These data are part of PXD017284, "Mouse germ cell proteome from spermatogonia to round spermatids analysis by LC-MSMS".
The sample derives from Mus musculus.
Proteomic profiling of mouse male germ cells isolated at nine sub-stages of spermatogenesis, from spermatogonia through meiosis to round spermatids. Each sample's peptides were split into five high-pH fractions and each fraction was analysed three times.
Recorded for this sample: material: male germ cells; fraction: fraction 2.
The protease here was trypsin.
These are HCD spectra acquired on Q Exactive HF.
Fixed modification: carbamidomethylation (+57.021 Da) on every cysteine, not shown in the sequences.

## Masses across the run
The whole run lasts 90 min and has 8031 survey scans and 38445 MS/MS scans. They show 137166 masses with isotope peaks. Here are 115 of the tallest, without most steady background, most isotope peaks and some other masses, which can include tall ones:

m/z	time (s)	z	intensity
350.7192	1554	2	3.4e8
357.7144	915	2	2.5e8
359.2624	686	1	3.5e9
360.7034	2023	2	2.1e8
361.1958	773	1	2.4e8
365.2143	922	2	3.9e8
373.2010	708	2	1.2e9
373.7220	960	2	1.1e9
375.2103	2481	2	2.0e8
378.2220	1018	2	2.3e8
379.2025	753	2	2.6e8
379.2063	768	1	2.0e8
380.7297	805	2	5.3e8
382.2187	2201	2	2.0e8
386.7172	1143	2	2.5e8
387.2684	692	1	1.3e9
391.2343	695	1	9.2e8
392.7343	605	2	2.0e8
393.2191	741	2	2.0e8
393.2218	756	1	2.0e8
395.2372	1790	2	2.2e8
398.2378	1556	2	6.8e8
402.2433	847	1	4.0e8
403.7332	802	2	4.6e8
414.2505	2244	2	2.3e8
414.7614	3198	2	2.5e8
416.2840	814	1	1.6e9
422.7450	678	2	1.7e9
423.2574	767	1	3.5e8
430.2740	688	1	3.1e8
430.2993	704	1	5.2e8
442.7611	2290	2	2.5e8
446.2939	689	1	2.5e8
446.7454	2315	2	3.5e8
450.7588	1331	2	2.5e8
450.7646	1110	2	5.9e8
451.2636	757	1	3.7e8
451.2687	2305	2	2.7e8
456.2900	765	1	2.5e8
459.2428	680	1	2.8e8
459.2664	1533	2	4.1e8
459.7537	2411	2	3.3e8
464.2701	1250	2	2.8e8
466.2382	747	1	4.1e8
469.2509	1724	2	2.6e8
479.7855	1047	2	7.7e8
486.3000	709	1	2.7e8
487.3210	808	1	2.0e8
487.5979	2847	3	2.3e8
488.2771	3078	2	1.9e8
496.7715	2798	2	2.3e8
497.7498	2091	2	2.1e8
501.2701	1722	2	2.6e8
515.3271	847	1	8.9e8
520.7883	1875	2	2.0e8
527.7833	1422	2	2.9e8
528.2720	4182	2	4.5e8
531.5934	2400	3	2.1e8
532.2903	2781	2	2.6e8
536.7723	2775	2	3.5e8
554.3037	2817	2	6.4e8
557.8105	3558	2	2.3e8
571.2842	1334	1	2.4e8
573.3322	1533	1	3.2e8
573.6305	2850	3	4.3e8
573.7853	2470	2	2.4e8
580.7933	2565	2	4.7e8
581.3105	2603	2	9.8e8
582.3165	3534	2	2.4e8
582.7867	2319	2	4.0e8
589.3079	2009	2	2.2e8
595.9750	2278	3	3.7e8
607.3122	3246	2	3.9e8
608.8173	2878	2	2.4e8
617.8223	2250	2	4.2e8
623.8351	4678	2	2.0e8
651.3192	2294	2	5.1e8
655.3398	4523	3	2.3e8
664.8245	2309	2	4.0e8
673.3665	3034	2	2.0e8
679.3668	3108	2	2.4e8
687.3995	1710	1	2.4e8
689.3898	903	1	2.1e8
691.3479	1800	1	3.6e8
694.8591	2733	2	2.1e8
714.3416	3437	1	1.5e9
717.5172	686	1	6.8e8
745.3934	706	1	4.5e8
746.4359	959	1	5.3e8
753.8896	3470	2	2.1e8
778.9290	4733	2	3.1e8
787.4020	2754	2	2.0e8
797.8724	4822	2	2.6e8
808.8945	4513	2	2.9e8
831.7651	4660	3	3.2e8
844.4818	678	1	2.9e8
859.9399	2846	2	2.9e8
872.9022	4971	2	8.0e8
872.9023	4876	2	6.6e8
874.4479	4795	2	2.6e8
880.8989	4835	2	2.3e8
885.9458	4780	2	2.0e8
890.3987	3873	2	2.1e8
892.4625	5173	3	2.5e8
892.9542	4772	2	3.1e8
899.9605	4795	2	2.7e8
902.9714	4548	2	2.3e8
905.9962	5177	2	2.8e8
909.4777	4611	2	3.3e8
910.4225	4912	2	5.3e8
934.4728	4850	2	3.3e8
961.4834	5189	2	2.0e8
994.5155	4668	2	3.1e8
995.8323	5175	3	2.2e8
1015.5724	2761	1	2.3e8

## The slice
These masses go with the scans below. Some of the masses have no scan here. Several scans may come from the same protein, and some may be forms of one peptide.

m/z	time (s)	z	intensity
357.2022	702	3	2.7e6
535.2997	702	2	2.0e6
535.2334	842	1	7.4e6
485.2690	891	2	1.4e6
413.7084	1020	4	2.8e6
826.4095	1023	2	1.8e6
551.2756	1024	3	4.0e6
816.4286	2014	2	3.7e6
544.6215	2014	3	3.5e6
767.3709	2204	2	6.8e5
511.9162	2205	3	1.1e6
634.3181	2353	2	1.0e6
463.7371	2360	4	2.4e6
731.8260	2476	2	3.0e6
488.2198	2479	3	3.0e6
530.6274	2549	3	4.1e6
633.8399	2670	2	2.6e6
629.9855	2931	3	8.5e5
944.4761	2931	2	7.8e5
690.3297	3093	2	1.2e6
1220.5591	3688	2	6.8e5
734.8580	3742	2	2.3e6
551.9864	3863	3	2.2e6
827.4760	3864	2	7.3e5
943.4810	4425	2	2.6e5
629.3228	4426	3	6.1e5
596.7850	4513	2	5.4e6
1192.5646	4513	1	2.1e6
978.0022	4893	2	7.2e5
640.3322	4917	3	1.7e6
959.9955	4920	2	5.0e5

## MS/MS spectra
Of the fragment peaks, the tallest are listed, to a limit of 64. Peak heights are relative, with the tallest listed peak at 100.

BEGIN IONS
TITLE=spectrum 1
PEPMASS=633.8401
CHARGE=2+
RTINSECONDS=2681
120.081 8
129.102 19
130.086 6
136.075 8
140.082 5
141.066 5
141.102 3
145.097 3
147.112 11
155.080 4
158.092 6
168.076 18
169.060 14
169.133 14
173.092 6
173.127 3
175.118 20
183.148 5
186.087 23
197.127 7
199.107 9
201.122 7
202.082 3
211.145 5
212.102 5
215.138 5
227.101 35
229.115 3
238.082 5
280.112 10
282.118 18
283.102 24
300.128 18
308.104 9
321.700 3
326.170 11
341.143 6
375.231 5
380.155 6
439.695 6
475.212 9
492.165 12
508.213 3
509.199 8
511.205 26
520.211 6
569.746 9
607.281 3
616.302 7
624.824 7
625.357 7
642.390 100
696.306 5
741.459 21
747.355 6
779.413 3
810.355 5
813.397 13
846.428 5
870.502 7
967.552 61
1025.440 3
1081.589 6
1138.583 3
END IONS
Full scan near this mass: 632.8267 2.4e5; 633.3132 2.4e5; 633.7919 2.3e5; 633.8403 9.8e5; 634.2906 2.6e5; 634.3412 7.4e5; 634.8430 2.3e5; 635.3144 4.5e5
Peak annotations: y1 +R (175.118), y3 +TV (375.231), y6 +PGI (642.390), y6^2 (321.700), y7 +V (741.459), y8 +E (870.502), y9 +P (967.552), y10 +N (1081.589), b2 +QG (186.087), b3 +N (300.128), y6-17 (625.357), b2-18 (168.076), b2-17 (169.060), b3-18 (282.118), b3-17 (283.102), b4-17 (380.155), b5-18 (508.213), b5-17 (509.199), b6-18 (607.281), a2 (158.092), int PG (155.080), int VP-28 (169.133), int TV-28 (173.127), int VP (197.127), int PE-28 (199.107), int TV (201.122), int NP (212.102), int IT (215.138), int PE (227.101), int EV (229.115), int PEV (326.170), int NPE (341.143)
Call: QGNPEVPGITVR
How sure: firm
Source protein: Integrator complex subunit 1 (Ints1, Q6P4S8)

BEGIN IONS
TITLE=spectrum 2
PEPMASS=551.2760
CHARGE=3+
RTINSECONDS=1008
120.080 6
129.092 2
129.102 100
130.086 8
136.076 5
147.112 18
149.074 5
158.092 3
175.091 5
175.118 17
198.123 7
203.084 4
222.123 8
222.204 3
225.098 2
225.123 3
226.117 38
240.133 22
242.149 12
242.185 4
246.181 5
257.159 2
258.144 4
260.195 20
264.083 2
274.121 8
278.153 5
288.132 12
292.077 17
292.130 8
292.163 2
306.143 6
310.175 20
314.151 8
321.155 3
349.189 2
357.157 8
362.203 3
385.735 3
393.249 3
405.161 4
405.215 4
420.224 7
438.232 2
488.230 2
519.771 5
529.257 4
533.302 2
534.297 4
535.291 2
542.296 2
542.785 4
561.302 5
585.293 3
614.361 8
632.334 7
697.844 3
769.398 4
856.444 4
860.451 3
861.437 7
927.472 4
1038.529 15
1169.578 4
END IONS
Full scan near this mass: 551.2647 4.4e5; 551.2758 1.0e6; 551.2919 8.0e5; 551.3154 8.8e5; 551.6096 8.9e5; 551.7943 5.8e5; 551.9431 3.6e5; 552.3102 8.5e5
Peak annotations: y1 +K (147.112), y3 +SQ (362.203), y5 +AQ (561.302), y6 +A (632.334), y7 +H (769.398), y10 +PTA (1038.529), y10^2 (519.771), y11 +M (1169.578), y11^2 (585.293), y13^2 +PQ (697.844), b2 +EK (258.144), y1-18 (129.102), y1-17 (130.086), y2-18 (257.159), b2-18 (240.133)
Call: EKPQMPTAHAAQSQK
How sure: firm
Source protein: Ubiquitin-associated protein 2 (Ubap2, Q91VX2)

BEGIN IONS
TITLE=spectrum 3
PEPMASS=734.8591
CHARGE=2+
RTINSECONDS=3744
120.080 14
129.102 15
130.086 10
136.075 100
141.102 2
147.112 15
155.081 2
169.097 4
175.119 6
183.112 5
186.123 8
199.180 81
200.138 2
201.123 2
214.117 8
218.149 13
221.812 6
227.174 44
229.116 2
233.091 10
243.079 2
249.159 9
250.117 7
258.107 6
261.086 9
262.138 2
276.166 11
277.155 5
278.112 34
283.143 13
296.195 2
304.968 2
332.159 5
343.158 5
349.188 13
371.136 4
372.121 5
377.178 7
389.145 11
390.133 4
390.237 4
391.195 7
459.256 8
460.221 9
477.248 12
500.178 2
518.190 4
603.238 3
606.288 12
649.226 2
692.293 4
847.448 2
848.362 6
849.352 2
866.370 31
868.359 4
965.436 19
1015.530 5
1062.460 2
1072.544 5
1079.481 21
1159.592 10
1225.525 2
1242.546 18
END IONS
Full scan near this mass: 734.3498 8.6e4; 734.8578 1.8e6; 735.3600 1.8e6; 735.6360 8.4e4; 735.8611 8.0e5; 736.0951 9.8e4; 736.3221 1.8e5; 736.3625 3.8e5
Peak annotations: y1 +K (147.112), y2 +A (218.149), y3 +M (349.188), y4 +Q (477.248), y5 +E (606.288), y7 +EM (866.370), y8 +V (965.436), y9 +N (1079.481), y10 +Y (1242.546), b2 +LL (227.174), b3 +Y (390.237), y1-18 (129.102), y1-17 (130.086), y2-18 (200.138), y2-17 (201.123), y3-17 (332.159), y4-17 (460.221), y7-18 (848.362), y9-17 (1062.460), y10-17 (1225.525), a2 (199.180), int NV-28 (186.123), int NV (214.117), int VE (229.116), int LY-28 (249.159), int YN-28 (250.117), int EQ (258.107), int LY (277.155), int YN (278.112), int NVE (343.158), int MEQ-18 (371.136), int EME-18 (372.121), int YNV (377.178), int MEQ (389.145), int EME (390.133), int LYN (391.195), int EMEQ (518.190), imm(Y) (136.075)
Call: LLYNVEMEQMAK
How sure: firm
Source protein: Brefeldin A-inhibited guanine nucleotide-exchange protein 2 (Arfgef2, A2A5R2)

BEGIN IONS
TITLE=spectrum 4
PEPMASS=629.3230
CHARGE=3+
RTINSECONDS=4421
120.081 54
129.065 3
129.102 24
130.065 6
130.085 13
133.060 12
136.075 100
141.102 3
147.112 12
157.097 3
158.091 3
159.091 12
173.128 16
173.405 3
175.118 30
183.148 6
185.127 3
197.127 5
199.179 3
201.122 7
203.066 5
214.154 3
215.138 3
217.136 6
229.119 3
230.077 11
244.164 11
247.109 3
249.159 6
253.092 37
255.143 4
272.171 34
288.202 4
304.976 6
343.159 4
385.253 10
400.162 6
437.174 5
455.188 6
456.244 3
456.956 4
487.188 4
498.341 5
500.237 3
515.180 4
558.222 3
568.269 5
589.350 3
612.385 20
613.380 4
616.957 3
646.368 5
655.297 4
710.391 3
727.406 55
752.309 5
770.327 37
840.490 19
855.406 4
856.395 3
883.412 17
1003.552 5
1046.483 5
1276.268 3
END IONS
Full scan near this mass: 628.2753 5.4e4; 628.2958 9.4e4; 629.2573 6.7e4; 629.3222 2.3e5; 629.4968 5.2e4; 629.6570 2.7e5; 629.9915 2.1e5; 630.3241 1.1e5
Peak annotations: y1 +R (175.118), y2 +P (272.171), y3 +I (385.253), y4 +I (498.341), y5 +N (612.385), y6 +N(deam) (727.406), y7 +L (840.490), y8 +Y (1003.552), b2 +DH (253.092), b4 +TT (455.188), b5 +L (568.269), b6 +S (655.297), b7 +D (770.327), b8 +I (883.412), b9 +Y (1046.483), y1-17 (158.091), y2-17 (255.143), b4-18 (437.174), int LS-28 (173.128), int TL-18 (197.127), int LS (201.122), int SD (203.066), int TL (215.138), int DI (229.119), int N(deam)N (230.077), int LN(deam)N (343.159), int LN(deam)NI (456.244), imm(Y) (136.075)
Call: DHTTLSDIYLN(deam)NIIPR
How sure: good
Source protein: SLIT-ROBO Rho GTPase-activating protein 2 (Srgap2, Q91Z67)

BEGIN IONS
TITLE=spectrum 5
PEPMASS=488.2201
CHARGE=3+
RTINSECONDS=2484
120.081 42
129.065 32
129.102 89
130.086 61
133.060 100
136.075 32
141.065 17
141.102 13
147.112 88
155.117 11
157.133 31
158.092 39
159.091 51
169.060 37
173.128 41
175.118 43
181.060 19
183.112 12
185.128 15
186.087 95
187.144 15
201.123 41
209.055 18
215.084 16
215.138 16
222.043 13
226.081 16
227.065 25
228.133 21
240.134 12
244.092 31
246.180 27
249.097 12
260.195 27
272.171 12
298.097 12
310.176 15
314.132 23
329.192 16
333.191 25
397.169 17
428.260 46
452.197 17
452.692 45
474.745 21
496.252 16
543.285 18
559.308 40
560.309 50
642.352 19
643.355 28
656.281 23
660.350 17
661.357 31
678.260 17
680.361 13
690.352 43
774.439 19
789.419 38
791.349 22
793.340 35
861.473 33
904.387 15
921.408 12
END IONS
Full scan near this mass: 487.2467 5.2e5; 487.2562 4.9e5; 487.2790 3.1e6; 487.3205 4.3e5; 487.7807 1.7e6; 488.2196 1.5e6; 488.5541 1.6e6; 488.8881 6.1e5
Peak annotations: y1 +K (147.112), y2 +W (333.191), y3 +Y (496.252), y4 +C (656.281), y5 +H (793.340), y5^2 (397.169), y6 +Q (921.408), b2 +DQ (244.092), y1-18 (129.102), y1-17 (130.086), y6-17^2 (452.692), b2-18 (226.081), b2-17 (227.065), imm(Y) (136.075), imm(W) (159.091)
Call: DQNALQHCYWK
How sure: firm
Source protein: Lymphocyte-specific helicase (Hells, Q60848)

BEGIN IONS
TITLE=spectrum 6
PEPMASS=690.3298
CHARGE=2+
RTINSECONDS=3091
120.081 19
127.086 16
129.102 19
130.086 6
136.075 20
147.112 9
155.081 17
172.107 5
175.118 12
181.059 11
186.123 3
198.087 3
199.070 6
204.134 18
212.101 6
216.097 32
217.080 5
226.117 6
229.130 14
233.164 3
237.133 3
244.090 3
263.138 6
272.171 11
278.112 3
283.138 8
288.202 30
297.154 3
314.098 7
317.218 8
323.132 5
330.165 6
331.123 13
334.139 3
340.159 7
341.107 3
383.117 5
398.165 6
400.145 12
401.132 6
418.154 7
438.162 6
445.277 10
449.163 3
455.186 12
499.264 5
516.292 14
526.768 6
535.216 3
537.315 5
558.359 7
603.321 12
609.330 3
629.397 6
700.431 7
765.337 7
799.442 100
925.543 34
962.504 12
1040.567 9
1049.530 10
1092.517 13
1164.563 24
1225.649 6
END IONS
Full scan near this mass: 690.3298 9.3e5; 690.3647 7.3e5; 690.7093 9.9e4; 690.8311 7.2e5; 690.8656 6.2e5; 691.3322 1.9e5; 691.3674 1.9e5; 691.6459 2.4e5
Peak annotations: y2 +PF (263.138), y4 +PR (516.292), y5 +S (603.321), y7 +PV (799.442), y8 +Y (962.504), y9 +S (1049.530), y10 +D (1164.563), b2 +SQ (216.097), b3 +D (331.123), b4 +S (418.154), y4-17 (499.264), b2-18 (198.087), b2-17 (199.070), b3-17 (314.098), b4-18 (400.145), b4-17 (401.132), int QD (244.090), int PVSPR (537.315), imm(F) (120.081), imm(Y) (136.075)
Call: SQDSYPVSPRPF
How sure: firm
Source protein: Ran-binding protein 9 (Ranbp9, P69566)

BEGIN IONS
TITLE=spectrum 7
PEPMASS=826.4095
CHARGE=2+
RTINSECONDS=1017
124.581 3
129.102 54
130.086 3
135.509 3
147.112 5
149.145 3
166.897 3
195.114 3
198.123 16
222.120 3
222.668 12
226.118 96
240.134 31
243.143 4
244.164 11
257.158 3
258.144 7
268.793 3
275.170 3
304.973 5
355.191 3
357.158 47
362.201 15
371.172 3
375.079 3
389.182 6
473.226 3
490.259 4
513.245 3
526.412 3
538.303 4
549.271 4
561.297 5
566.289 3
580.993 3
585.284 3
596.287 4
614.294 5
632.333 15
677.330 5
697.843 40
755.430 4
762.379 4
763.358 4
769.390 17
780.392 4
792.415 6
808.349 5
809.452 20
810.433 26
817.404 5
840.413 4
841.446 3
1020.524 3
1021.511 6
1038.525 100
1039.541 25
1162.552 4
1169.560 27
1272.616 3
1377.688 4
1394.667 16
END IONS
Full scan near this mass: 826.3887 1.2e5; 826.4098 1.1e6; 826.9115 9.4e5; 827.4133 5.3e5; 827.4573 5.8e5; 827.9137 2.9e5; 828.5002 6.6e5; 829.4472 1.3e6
The same neutral mass as scan 2, at another charge and at about the same time. Shared peaks include scan 2's y3, y5, y6, y7, y10, y11, y11^2 and y13^2.
Peak annotations: y1 +K (147.112), y2 +Q (275.170), y3 +S (362.201), y4 +Q (490.259), y5 +A (561.297), y6 +A (632.333), y7 +H (769.390), y10 +PTA (1038.525), y11 +M (1169.560), y11^2 (585.284), y13 +PQ (1394.667), y13^2 (697.843), b2 +EK (258.144), b3 +P (355.191), b5 +QM (614.294), b11 (1162.552), y1-18 (129.102), y1-17 (130.086), y2-18 (257.158), y4-17 (473.226), y10-18 (1020.524), y10-17 (1021.511), b2-18 (240.134), b5-18 (596.287), b12-18 (1272.616), precursor-18^2 (817.404), int PQ-28 (198.123), int PQ (226.118), int PQM (357.158), int PTAHAA (549.271)
Call: EKPQMPTAHAAQSQK
How sure: firm
Source protein: Ubiquitin-associated protein 2 (Ubap2, Q91VX2)

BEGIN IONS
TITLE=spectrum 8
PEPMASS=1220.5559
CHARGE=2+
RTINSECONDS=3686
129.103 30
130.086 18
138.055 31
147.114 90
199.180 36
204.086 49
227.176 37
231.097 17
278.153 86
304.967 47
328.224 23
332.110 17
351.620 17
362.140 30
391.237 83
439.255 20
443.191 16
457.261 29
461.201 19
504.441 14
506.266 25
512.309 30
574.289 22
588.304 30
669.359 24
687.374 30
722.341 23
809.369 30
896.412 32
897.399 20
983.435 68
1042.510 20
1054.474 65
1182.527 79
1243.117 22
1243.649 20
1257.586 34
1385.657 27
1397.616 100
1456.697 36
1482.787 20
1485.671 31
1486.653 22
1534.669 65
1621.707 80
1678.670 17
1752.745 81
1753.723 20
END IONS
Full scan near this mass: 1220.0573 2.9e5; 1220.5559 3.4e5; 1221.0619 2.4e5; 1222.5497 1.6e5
Peak annotations: y1 +K (147.114), y2 +M (278.153), y3 +L (391.237), y4 +D (506.266), y6 +SE (722.341), y7 +S (809.369), y8 +S (896.412), y9 +S (983.435), y10 +A (1054.474), y12 +GA (1182.527), y14 +SQ (1397.616), y15 +H (1534.669), y16 +S (1621.707), y17 +M (1752.745), b2 +LL (227.176), b3 +T (328.224), b4 +E (457.261), b5 +M (588.304), b6 +V (687.374), b9 +MSH (1042.510), b11 +SQ (1257.586), b13 +GA (1385.657), b14 +A (1456.697), y1-18 (129.103), y1-17 (130.086), b4-18 (439.255), b6-18 (669.359), a2 (199.180), int TE (231.097), int SED (332.110), int TEM (362.140)
Call: LLTEMVMSHSQGAASSSSEDLMK with an M+1 precursor
How sure: firm
Source protein: ADP-ribosylation factor-binding protein GGA1 (Gga1, Q8R0H9)

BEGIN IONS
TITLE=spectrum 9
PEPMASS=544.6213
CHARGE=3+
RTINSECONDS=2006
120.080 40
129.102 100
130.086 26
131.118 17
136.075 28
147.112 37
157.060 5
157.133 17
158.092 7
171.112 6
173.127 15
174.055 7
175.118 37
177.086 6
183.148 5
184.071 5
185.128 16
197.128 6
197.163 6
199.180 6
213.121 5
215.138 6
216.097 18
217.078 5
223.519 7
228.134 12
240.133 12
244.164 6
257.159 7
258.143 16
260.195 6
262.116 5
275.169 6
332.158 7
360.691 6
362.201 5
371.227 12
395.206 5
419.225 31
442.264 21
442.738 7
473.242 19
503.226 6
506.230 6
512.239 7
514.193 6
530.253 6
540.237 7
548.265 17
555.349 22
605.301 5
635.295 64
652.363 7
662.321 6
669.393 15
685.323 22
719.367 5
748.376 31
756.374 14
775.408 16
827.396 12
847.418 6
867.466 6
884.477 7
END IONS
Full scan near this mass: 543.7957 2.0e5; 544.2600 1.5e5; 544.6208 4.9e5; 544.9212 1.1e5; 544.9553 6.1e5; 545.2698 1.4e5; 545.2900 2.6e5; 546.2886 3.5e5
Peak annotations: y1 +K (147.112), y2 +Q (275.169), y3 +S (362.201), y4 +G (419.225), y5 +E (548.265), y6 +S (635.295), y7 +L (748.376), b3 +KLE (371.227), b4 +A (442.264), b5 +L (555.349), b6 +N (669.393), b8 +SQ (884.477), b8^2 (442.738), y1-18 (129.102), y1-17 (130.086), y2-18 (257.159), y2-17 (258.143), y5-18 (530.253), b4-17^2 (213.121), b6-17 (652.363), b8-17 (867.466)
Call: KLEALNSQLSEGSQK
How sure: firm
Source protein: Meiotic nuclear division protein 1 homolog (Mnd1, Q8K396)

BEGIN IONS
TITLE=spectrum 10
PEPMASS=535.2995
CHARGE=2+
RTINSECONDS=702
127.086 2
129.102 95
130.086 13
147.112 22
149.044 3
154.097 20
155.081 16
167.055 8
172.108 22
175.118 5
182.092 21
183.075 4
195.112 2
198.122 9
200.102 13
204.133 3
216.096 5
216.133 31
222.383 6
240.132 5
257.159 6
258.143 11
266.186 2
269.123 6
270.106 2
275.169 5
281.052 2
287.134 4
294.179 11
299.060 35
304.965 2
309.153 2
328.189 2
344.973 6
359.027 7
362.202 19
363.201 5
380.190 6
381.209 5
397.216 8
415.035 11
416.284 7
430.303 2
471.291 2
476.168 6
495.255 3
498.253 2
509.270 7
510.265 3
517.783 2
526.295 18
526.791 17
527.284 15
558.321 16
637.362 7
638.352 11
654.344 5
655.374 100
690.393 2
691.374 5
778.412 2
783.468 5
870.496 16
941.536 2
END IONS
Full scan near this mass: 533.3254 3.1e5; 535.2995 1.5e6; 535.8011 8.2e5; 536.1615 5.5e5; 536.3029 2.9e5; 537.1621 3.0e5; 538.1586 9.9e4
Peak annotations: y1 +K (147.112), y2 +Q (275.169), y3 +S (362.202), y5 +PV (558.321), y6 +P (655.374), y6^2 (328.189), y7 +K (783.468), y8 +S (870.496), y9 +A (941.536), b2 +QA (200.102), b3 +S (287.134), y1-18 (129.102), y1-17 (130.086), y2-18 (257.159), y2-17 (258.143), y6-18 (637.362), y6-17 (638.352), b2-18 (182.092), b2-17 (183.075), b3-18 (269.123), b3-17 (270.106), b4-18 (397.216), b5-17 (495.255), b7-18 (690.393), b7-17 (691.374), b8-17 (778.412), a2 (172.108), precursor-18^2 (526.295), precursor-17^2 (526.791), int PP (195.112), int SK-18 (198.122), int SQ (216.096), int SK (216.133), int PPV (294.179), int PPVS (381.209), int PPVSQ (509.270)
Call: QASKPPVSQK
How sure: firm
Source protein: ATPase family AAA domain-containing protein 2 (Atad2, Q8CDM1)

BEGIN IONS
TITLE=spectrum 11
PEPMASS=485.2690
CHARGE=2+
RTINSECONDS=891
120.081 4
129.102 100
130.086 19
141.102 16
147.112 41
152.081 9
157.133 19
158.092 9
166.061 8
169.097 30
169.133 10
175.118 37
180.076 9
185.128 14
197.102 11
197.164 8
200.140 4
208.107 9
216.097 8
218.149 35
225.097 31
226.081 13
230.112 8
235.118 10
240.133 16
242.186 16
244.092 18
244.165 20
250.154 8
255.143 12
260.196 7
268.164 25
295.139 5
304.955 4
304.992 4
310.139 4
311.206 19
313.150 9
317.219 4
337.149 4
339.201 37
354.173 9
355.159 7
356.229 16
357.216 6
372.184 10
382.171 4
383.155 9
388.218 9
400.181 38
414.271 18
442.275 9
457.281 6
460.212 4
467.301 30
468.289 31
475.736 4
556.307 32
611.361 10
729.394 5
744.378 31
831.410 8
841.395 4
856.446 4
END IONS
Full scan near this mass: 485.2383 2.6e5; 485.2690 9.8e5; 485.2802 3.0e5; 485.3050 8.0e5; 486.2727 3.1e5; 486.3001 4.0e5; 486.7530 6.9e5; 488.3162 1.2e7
Peak annotations: y1 +K (147.112), y2 +P (244.165), y5 +PTN (556.307), y8 +ATQ (856.446), b2 +IA (185.128), y1-18 (129.102), y1-17 (130.086), b3-18 (268.164), a2 (157.133)
Call: IATQPTNPK
How sure: fair
Source protein: Mitogen-activated protein kinase kinase kinase 2 (Map3k2, Q61083), if the peptide is right

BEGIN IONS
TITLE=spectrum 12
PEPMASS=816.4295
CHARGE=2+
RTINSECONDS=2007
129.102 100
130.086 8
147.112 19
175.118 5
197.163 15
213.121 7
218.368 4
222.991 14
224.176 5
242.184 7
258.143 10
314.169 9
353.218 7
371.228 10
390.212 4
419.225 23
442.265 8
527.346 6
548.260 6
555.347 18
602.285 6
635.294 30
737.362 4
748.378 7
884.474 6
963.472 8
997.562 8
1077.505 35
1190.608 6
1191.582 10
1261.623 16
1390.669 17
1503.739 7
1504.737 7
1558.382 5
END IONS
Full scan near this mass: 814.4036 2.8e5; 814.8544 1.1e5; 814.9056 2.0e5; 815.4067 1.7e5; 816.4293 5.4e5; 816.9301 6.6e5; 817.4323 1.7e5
The same neutral mass as scan 9, in a different charge state and at about the same time. Shared peaks include scan 9's b4, b5, b8, y1, y4, y5, y6 and y7.
Peak annotations: y1 +K (147.112), y4 +GSQ (419.225), y5 +E (548.260), y6 +S (635.294), y7 +L (748.378), y9 +SQ (963.472), y10 +N (1077.505), y11 +L (1190.608), y12 +A (1261.623), y13 +E (1390.669), y14 +L (1503.739), b2 +KL (242.184), b3 +E (371.228), b4 +A (442.265), b5 +L (555.347), b8 +NSQ (884.474), b9 +L (997.562), y1-18 (129.102), y1-17 (130.086), y2-17 (258.143), b2-18 (224.176), b3-18 (353.218), int LEA (314.169), y14+i (1504.737)
Call: KLEALNSQLSEGSQK
How sure: firm
Source protein: Meiotic nuclear division protein 1 homolog (Mnd1, Q8K396)

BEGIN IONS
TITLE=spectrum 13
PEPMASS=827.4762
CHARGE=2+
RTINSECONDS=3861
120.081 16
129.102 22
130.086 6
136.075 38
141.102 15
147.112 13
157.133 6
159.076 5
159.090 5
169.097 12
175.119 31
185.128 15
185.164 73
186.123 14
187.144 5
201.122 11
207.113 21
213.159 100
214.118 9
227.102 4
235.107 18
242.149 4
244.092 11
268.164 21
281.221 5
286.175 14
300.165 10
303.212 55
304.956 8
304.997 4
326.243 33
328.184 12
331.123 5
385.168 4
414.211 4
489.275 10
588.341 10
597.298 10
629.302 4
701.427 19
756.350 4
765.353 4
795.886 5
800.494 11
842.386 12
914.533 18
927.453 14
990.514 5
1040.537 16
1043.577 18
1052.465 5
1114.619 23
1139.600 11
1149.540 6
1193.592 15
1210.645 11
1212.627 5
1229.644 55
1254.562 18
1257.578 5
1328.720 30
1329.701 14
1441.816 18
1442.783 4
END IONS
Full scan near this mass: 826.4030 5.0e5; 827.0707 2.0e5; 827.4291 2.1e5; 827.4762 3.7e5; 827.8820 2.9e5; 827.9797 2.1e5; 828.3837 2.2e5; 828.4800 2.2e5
Peak annotations: y1 +R (175.119), y2 +K (303.212), y4 +AD (489.275), y5 +V (588.341), y6 +L (701.427), y7 +V (800.494), y8 +N (914.533), y9 +E (1043.577), y10 +A (1114.619), y11 +D (1229.644), y12 +V (1328.720), b2 +VI (213.159), b3 +I (326.243), y11-17 (1212.627), a2 (185.164), int NV-28 (186.123), int NV (214.118), int EN (244.092), int IVD (328.184)
Call: VIIVDAENVLVADKR
How sure: firm
Source protein: Divergent protein kinase domain 2A (Dipk2a, Q3USZ8)

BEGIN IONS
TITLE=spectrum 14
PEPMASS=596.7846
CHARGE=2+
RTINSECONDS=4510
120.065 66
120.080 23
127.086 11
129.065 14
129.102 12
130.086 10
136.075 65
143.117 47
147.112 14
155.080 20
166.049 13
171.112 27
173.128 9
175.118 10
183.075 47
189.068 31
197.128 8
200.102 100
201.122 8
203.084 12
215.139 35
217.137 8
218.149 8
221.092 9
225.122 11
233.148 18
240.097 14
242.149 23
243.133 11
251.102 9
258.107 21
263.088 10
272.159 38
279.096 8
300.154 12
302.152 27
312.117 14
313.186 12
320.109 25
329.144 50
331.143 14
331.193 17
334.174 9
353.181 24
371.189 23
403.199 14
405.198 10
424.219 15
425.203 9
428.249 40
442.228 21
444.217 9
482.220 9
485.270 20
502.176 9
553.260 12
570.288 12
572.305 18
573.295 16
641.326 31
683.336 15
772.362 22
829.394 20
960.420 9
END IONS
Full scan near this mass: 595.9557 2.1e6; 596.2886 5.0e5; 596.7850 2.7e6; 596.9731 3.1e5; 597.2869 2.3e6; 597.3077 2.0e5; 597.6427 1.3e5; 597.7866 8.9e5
Peak annotations: y1 +T (120.065), y2 +L (233.148), b2 +AQ (200.102), b3 +E (329.144), b4 +L (442.228), b5 +Q (570.288), b6 +A (641.326), b7 +M (772.362), b9 +MG (960.420), y2-18 (215.139), y3-18 (272.159), y4-18 (403.199), b2-17 (183.075), b3-17 (312.117), b4-18 (424.219), b4-17 (425.203), b5-17 (553.260), int MGL (302.152), int LQA (313.186), int MMG (320.109), int QAM (331.143), int QEL-18 (353.181), int QEL (371.189)
Call: AQELQAMMGLT
How sure: firm
Source protein: Importin-4 (Ipo4, Q8VI75)

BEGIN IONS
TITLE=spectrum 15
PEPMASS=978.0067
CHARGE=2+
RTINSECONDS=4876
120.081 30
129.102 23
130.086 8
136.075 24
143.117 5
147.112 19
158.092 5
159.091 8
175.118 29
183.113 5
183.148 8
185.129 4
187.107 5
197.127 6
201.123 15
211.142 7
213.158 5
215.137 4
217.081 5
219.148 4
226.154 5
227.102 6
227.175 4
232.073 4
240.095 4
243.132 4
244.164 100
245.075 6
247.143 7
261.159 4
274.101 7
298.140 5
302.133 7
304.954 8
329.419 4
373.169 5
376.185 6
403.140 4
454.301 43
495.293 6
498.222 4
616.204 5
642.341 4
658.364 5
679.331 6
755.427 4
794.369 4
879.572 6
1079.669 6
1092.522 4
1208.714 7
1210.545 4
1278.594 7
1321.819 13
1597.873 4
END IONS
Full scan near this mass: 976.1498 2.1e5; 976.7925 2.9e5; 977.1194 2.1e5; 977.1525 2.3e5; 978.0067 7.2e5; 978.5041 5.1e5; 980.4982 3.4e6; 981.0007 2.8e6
Peak annotations: y1 +K (147.112), y2 +P (244.164), y4 +PI (454.301), y9 (879.572), y11 +SI (1079.669), y12 +E (1208.714), y13 +I (1321.819), b3 +GTD (274.101), b4 +E (403.140), y1-18 (129.102), y1-17 (130.086), y2-18 (226.154), b6-18 (616.204), int SI-18 (183.113), int IP-28 (183.148), int AI (185.129), int SI (201.123), int IP (211.142), int IE-28 (215.137), int TD (217.081), int CA (232.073), int IE (243.132), int DE (245.075)
Call: GTDECAIESIAVAAIPIPK
How sure: firm
Source protein: Dipeptidyl peptidase 1 (Ctsc, P97821)

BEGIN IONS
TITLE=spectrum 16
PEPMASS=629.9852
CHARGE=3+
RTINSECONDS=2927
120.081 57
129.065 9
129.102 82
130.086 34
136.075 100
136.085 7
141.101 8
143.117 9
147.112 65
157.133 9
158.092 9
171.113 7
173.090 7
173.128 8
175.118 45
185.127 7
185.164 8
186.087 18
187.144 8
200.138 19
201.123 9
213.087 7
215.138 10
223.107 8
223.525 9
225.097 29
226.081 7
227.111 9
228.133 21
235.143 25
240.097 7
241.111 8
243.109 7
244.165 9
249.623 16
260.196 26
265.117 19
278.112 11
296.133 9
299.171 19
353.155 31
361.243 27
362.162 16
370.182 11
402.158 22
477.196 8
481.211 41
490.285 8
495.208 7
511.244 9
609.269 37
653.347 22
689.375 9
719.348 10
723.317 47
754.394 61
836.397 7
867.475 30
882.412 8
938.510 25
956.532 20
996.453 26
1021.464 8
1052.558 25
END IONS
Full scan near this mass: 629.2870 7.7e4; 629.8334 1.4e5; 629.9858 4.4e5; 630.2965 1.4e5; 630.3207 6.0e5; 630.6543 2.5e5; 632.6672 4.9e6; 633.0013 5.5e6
Peak annotations: y1 +K (147.112), y2 +L (260.196), y3 +T (361.243), y4 +E (490.285), y5 +Y (653.347), y6 +T (754.394), y7 +I (867.475), y8 +A (938.510), y9 +N (1052.558), b2 +HS (225.097), b3 +A (296.133), b4 +G (353.155), b5 +Q (481.211), b5^2 (241.111), b6 +Q (609.269), b7 +N (723.317), b7^2 (362.162), b8 +L (836.397), b10 +NA (1021.464), b10^2 (511.244), y1-18 (129.102), y1-17 (130.086), int AG (129.065), int AI-28 (157.133), int GQ-28 (158.092), int AI (185.127), int GQ (186.087), int IT-28 (187.144), int NL-28 (200.138), int IT (215.138), int NL (228.133), int QN (243.109), int TY (265.117), int LNA (299.171), int TYET (495.208), imm(Y) (136.075)
Call: HSAGQQNLNAITYETLK
How sure: firm
Source protein: DNA-directed RNA polymerase III subunit RPC9 (Crcp, O35427)

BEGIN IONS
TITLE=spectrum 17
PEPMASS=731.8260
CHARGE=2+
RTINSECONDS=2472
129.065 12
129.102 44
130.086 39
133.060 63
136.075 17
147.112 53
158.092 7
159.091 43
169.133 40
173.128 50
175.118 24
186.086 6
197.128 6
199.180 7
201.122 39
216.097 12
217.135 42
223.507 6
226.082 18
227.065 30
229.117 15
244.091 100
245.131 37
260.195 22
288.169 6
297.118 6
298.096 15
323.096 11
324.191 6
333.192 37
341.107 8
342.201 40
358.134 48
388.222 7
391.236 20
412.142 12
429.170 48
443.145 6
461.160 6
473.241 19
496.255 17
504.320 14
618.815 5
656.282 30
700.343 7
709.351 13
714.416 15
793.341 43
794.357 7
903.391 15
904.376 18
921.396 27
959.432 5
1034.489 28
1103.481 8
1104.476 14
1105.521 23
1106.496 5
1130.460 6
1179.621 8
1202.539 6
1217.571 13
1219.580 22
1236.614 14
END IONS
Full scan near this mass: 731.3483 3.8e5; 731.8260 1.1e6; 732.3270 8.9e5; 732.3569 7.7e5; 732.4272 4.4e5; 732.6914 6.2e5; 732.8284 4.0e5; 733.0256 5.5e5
Same neutral mass as scan 5, at another charge and at about the same time. The peaks in common include that scan's b2, y1, y2, y3, y4, y5 and y6.
Peak annotations: y1 +K (147.112), y2 +W (333.192), y3 +Y (496.255), y4 +C (656.282), y5 +H (793.341), y6 +Q (921.396), y7 +L (1034.489), y8 +A (1105.521), b2 +DQ (244.091), b3 +N (358.134), b4 +A (429.170), b9 (1130.460), y1-18 (129.102), y1-17 (130.086), y6-17 (904.376), y9-17 (1202.539), b2-18 (226.082), b2-17 (227.065), b3-17 (341.107), b4-17 (412.142), a2 (216.097), int NA-28 (158.092), int NA (186.086), int HC (298.096), int HCY (461.160), imm(Y) (136.075), imm(W) (159.091)
Call: DQNALQHCYWK
How sure: firm
Source protein: Lymphocyte-specific helicase (Hells, Q60848)

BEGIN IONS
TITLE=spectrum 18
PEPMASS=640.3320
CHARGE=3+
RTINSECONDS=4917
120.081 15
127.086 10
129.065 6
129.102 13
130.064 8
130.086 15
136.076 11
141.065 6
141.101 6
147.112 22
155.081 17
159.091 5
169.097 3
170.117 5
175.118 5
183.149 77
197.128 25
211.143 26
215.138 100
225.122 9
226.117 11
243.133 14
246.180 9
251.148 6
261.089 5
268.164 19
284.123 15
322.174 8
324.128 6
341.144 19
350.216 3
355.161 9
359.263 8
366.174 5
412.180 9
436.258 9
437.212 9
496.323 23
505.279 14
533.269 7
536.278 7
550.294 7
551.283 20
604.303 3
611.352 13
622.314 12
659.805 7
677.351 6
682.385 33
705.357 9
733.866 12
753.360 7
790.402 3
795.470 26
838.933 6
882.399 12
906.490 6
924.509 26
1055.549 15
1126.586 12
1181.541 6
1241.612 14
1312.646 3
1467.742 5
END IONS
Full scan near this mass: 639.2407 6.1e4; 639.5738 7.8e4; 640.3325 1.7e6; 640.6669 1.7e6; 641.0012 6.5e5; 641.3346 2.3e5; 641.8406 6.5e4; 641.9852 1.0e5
Peak annotations: y1 +K (147.112), y2 +V (246.180), y3 +L (359.263), y4 +H (496.323), y5 +D (611.352), y6 +A (682.385), y7 +L (795.470), y8 +E (924.509), y9 +M (1055.549), y10 +A (1126.586), y11 +D (1241.612), y12 +A (1312.646), y13^2 +P (705.357), y14^2 +G (733.866), y15^2 +L (790.402), y16^2 +P (838.933), b2 +EL (243.133), y1-18 (129.102), y1-17 (130.086), b2-18 (225.122), b3-18 (322.174), a2 (215.138), int GP-28 (127.086), int PA-28 (141.101), int GP (155.081), int PA (169.097), int LP-28 (183.149), int LP (211.143), int GPA (226.117), int HL (251.148), int ME (261.089), int PLG (268.164), int PAD (284.123), int ADH (324.128), int GPAD (341.144), int HLV (350.216), int PADA (355.161), int DHL (366.174), int LADH (437.212), int PLGPAD (551.283)
Call: ELPLGPADAMELADHLVK
How sure: firm
Source protein: Integrator complex subunit 1 (Ints1, Q6P4S8)

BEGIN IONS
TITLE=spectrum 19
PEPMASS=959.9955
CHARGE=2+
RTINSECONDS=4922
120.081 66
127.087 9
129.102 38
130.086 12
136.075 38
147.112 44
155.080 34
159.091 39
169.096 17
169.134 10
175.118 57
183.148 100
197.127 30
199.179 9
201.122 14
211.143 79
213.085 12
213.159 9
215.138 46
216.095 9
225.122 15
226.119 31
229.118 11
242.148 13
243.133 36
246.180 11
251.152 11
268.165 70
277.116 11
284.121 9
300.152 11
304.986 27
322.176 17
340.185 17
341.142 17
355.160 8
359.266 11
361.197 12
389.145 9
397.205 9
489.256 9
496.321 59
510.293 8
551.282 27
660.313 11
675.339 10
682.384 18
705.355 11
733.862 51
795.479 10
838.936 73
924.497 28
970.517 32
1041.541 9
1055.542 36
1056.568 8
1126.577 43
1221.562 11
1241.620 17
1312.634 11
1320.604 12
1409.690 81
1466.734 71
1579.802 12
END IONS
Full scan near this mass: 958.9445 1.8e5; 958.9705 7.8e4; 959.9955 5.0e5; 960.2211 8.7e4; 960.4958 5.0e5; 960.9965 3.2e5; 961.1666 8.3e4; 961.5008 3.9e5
Same neutral mass as scan 18, in a different charge state and at about the same time. Recurring here: that scan's y8, y9, y10, y11, y12, y13^2, y14^2 and y16^2.
Peak annotations: y1 +K (147.112), y2 +V (246.180), y3 +L (359.266), y4 +H (496.321), y6 +AD (682.384), y7 +L (795.479), y8 +E (924.497), y9 +M (1055.542), y10 +A (1126.577), y11 +D (1241.620), y12 +A (1312.634), y13 +P (1409.690), y13^2 (705.355), y14 +G (1466.734), y14^2 (733.862), y15 +L (1579.802), y16^2 +P (838.936), b2 +EL (243.133), b3 +P (340.185), b5 +LG (510.293), y1-18 (129.102), y1-17 (130.086), b2-18 (225.122), b3-18 (322.176), a2 (215.138), int GP-28 (127.087), int GP (155.080), int PA (169.096), int LP-28 (183.148), int LP (211.143), int LV (213.159), int GPA (226.119), int PLG (268.165), int PAD (284.121), int LAD (300.152), int GPAD (341.142), int PADA (355.160), int ADAM (389.145), int PLGPAD (551.282)
Call: ELPLGPADAMELADHLVK
How sure: firm
Source protein: Integrator complex subunit 1 (Ints1, Q6P4S8)

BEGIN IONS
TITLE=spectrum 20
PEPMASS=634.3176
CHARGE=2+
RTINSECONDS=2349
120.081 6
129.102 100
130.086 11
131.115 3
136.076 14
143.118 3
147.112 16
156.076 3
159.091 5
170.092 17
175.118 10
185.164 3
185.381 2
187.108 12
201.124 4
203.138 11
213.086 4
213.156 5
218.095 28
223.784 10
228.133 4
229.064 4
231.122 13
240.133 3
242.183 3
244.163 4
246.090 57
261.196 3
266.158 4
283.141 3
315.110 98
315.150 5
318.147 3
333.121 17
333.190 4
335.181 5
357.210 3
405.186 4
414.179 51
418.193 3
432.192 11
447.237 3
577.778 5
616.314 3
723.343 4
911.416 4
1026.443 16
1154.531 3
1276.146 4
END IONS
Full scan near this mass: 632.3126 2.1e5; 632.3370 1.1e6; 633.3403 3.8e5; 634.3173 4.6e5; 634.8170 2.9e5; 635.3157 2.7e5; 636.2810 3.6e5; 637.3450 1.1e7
Peak annotations: y1 +K (147.112), y2 +W (333.190), y3 +N (447.237), y5 +FE (723.343), y7 +ST (911.416), y8 +D (1026.443), y9 +K (1154.531), y9^2 (577.778), b2 +IK (242.183), b3 +D (357.210), y1-18 (129.102), y1-17 (130.086), imm(F) (120.081), imm(W) (159.091)
Call: IKDSTFENWK
How sure: good
Source protein: Cytochrome c oxidase assembly protein COX16 homolog, mitochondrial (S2bpcox16, E9PVN6)

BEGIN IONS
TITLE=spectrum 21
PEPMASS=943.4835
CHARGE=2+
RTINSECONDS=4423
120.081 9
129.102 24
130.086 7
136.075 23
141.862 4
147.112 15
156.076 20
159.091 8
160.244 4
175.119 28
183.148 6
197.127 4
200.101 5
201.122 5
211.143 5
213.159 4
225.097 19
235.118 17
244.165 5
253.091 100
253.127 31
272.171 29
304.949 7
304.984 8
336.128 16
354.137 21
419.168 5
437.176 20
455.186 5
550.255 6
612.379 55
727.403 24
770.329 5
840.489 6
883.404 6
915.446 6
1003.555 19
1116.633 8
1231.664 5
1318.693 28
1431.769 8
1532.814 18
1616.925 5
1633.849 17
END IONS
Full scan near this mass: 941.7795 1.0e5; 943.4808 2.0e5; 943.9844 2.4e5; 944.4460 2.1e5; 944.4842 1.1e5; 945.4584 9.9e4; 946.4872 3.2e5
The same neutral mass as scan 4, at another charge and at about the same time. The peaks in common include scan 4's b7, b8, y1, y2, y5, y6, y7 and y8.
Peak annotations: y1 +R (175.119), y2 +P (272.171), y5 +NII (612.379), y6 +N(deam) (727.403), y7 +L (840.489), y8 +Y (1003.555), y9 +I (1116.633), y10 +D (1231.664), y11 +S (1318.693), y12 +L (1431.769), y13 +T (1532.814), y14 +T (1633.849), b2 +DH (253.091), b3 +T (354.137), b4 +T (455.186), b7 +LSD (770.329), b8 +I (883.404), b3-18 (336.128), b4-18 (437.176), b5-18 (550.255), a2 (225.097), int IP-28 (183.148), int LS (201.122), int IP (211.143), imm(Y) (136.075)
Call: DHTTLSDIYLN(deam)NIIPR
How sure: good
Source protein: SLIT-ROBO Rho GTPase-activating protein 2 (Srgap2, Q91Z67)

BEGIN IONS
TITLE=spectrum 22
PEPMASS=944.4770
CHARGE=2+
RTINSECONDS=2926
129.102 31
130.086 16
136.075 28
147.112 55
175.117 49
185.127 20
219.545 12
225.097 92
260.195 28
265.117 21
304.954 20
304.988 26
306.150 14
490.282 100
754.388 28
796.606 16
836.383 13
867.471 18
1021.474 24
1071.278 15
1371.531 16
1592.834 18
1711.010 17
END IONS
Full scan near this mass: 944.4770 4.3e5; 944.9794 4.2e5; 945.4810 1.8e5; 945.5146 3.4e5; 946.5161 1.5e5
Same neutral mass as scan 16, in a different charge state and at about the same time. Recurring here: that scan's b2, b8, b10, y1, y2, y4, y6 and y7.
Peak annotations: y1 +K (147.112), y2 +L (260.195), y4 +ET (490.282), y6 +TY (754.388), y7 +I (867.471), y14 (1592.834), b2 +HS (225.097), b8 (836.383), b10 +NA (1021.474), y1-18 (129.102), y1-17 (130.086), int AI (185.127), int TY (265.117), imm(Y) (136.075)
Call: HSAGQQNLNAITYETLK
How sure: good
Source protein: DNA-directed RNA polymerase III subunit RPC9 (Crcp, O35427)

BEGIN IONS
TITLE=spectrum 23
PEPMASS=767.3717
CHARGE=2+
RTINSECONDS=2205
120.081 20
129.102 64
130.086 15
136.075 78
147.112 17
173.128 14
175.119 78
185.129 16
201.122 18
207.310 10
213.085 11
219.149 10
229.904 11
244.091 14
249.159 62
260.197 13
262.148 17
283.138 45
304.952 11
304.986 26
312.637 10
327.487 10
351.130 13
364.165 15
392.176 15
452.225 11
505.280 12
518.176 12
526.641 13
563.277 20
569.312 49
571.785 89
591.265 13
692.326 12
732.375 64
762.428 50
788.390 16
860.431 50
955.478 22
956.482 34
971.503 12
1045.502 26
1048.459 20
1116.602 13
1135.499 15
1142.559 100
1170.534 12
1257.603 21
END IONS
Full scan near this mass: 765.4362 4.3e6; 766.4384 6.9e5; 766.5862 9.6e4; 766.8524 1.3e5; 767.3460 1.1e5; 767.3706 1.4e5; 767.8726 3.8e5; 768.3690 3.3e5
Peak annotations: y1 +R (175.119), y5 (569.312), y6 +Y (732.375), y7 +Q (860.431), y9 +GQ (1045.502), y10 +P (1142.559), y10^2 (571.785), y11 +D (1257.603), b3 +LYD (392.176), y10-17^2 (563.277), a2 (249.159), int DP (213.085), int PGQ (283.138), imm(Y) (136.075)
Call: LYDPGQQYASHVR
How sure: firm
Source protein: Rho GTPase-activating protein 45 (Arhgap45, Q3TBD2)

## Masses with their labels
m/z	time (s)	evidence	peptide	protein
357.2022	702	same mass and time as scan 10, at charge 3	QASKPPVSQK	Atad2
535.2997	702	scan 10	QASKPPVSQK	Atad2
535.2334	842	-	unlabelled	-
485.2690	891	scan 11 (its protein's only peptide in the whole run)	IATQPTNPK (uncertain)	Map3k2, if the peptide is right (rests on one peptide)
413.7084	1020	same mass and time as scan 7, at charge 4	EKPQMPTAHAAQSQK	Ubap2
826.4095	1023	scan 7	EKPQMPTAHAAQSQK	Ubap2
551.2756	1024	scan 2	EKPQMPTAHAAQSQK	Ubap2
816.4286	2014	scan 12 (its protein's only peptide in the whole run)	KLEALNSQLSEGSQK	Mnd1 (rests on one peptide)
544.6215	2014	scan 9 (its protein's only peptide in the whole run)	KLEALNSQLSEGSQK	Mnd1 (rests on one peptide)
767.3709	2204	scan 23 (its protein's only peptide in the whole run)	LYDPGQQYASHVR	Arhgap45 (rests on one peptide)
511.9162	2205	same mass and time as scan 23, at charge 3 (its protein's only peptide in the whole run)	LYDPGQQYASHVR	Arhgap45 (rests on one peptide)
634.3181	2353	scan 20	IKDSTFENWK	S2bpcox16
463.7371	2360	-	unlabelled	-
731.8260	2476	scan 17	DQNALQHCYWK	Hells
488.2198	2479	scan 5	DQNALQHCYWK	Hells
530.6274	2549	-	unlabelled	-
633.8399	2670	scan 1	QGNPEVPGITVR	Ints1
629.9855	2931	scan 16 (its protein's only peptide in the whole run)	HSAGQQNLNAITYETLK	Crcp (rests on one peptide)
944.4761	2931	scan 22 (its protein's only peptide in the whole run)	HSAGQQNLNAITYETLK	Crcp (rests on one peptide)
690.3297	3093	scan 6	SQDSYPVSPRPF	Ranbp9
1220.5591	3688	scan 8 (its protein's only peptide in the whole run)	LLTEMVMSHSQGAASSSSEDLMK with an M+1 precursor	Gga1 (rests on one peptide)
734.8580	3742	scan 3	LLYNVEMEQMAK	Arfgef2
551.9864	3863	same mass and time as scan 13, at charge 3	VIIVDAENVLVADKR	Dipk2a
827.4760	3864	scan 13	VIIVDAENVLVADKR	Dipk2a
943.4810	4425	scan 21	DHTTLSDIYLN(deam)NIIPR	Srgap2
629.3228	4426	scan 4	DHTTLSDIYLN(deam)NIIPR	Srgap2
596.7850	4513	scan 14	AQELQAMMGLT	Ipo4
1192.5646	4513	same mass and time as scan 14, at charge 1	AQELQAMMGLT	Ipo4
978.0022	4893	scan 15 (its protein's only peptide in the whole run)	GTDECAIESIAVAAIPIPK	Ctsc (rests on one peptide)
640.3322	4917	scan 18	ELPLGPADAMELADHLVK	Ints1
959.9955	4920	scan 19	ELPLGPADAMELADHLVK	Ints1

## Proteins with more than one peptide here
- Scans 1, 18 and 19: 2 peptides of Integrator complex subunit 1 (Ints1, Q6P4S8). These scans cover residues 666-683 and 1395-1406 of its 2195 residues.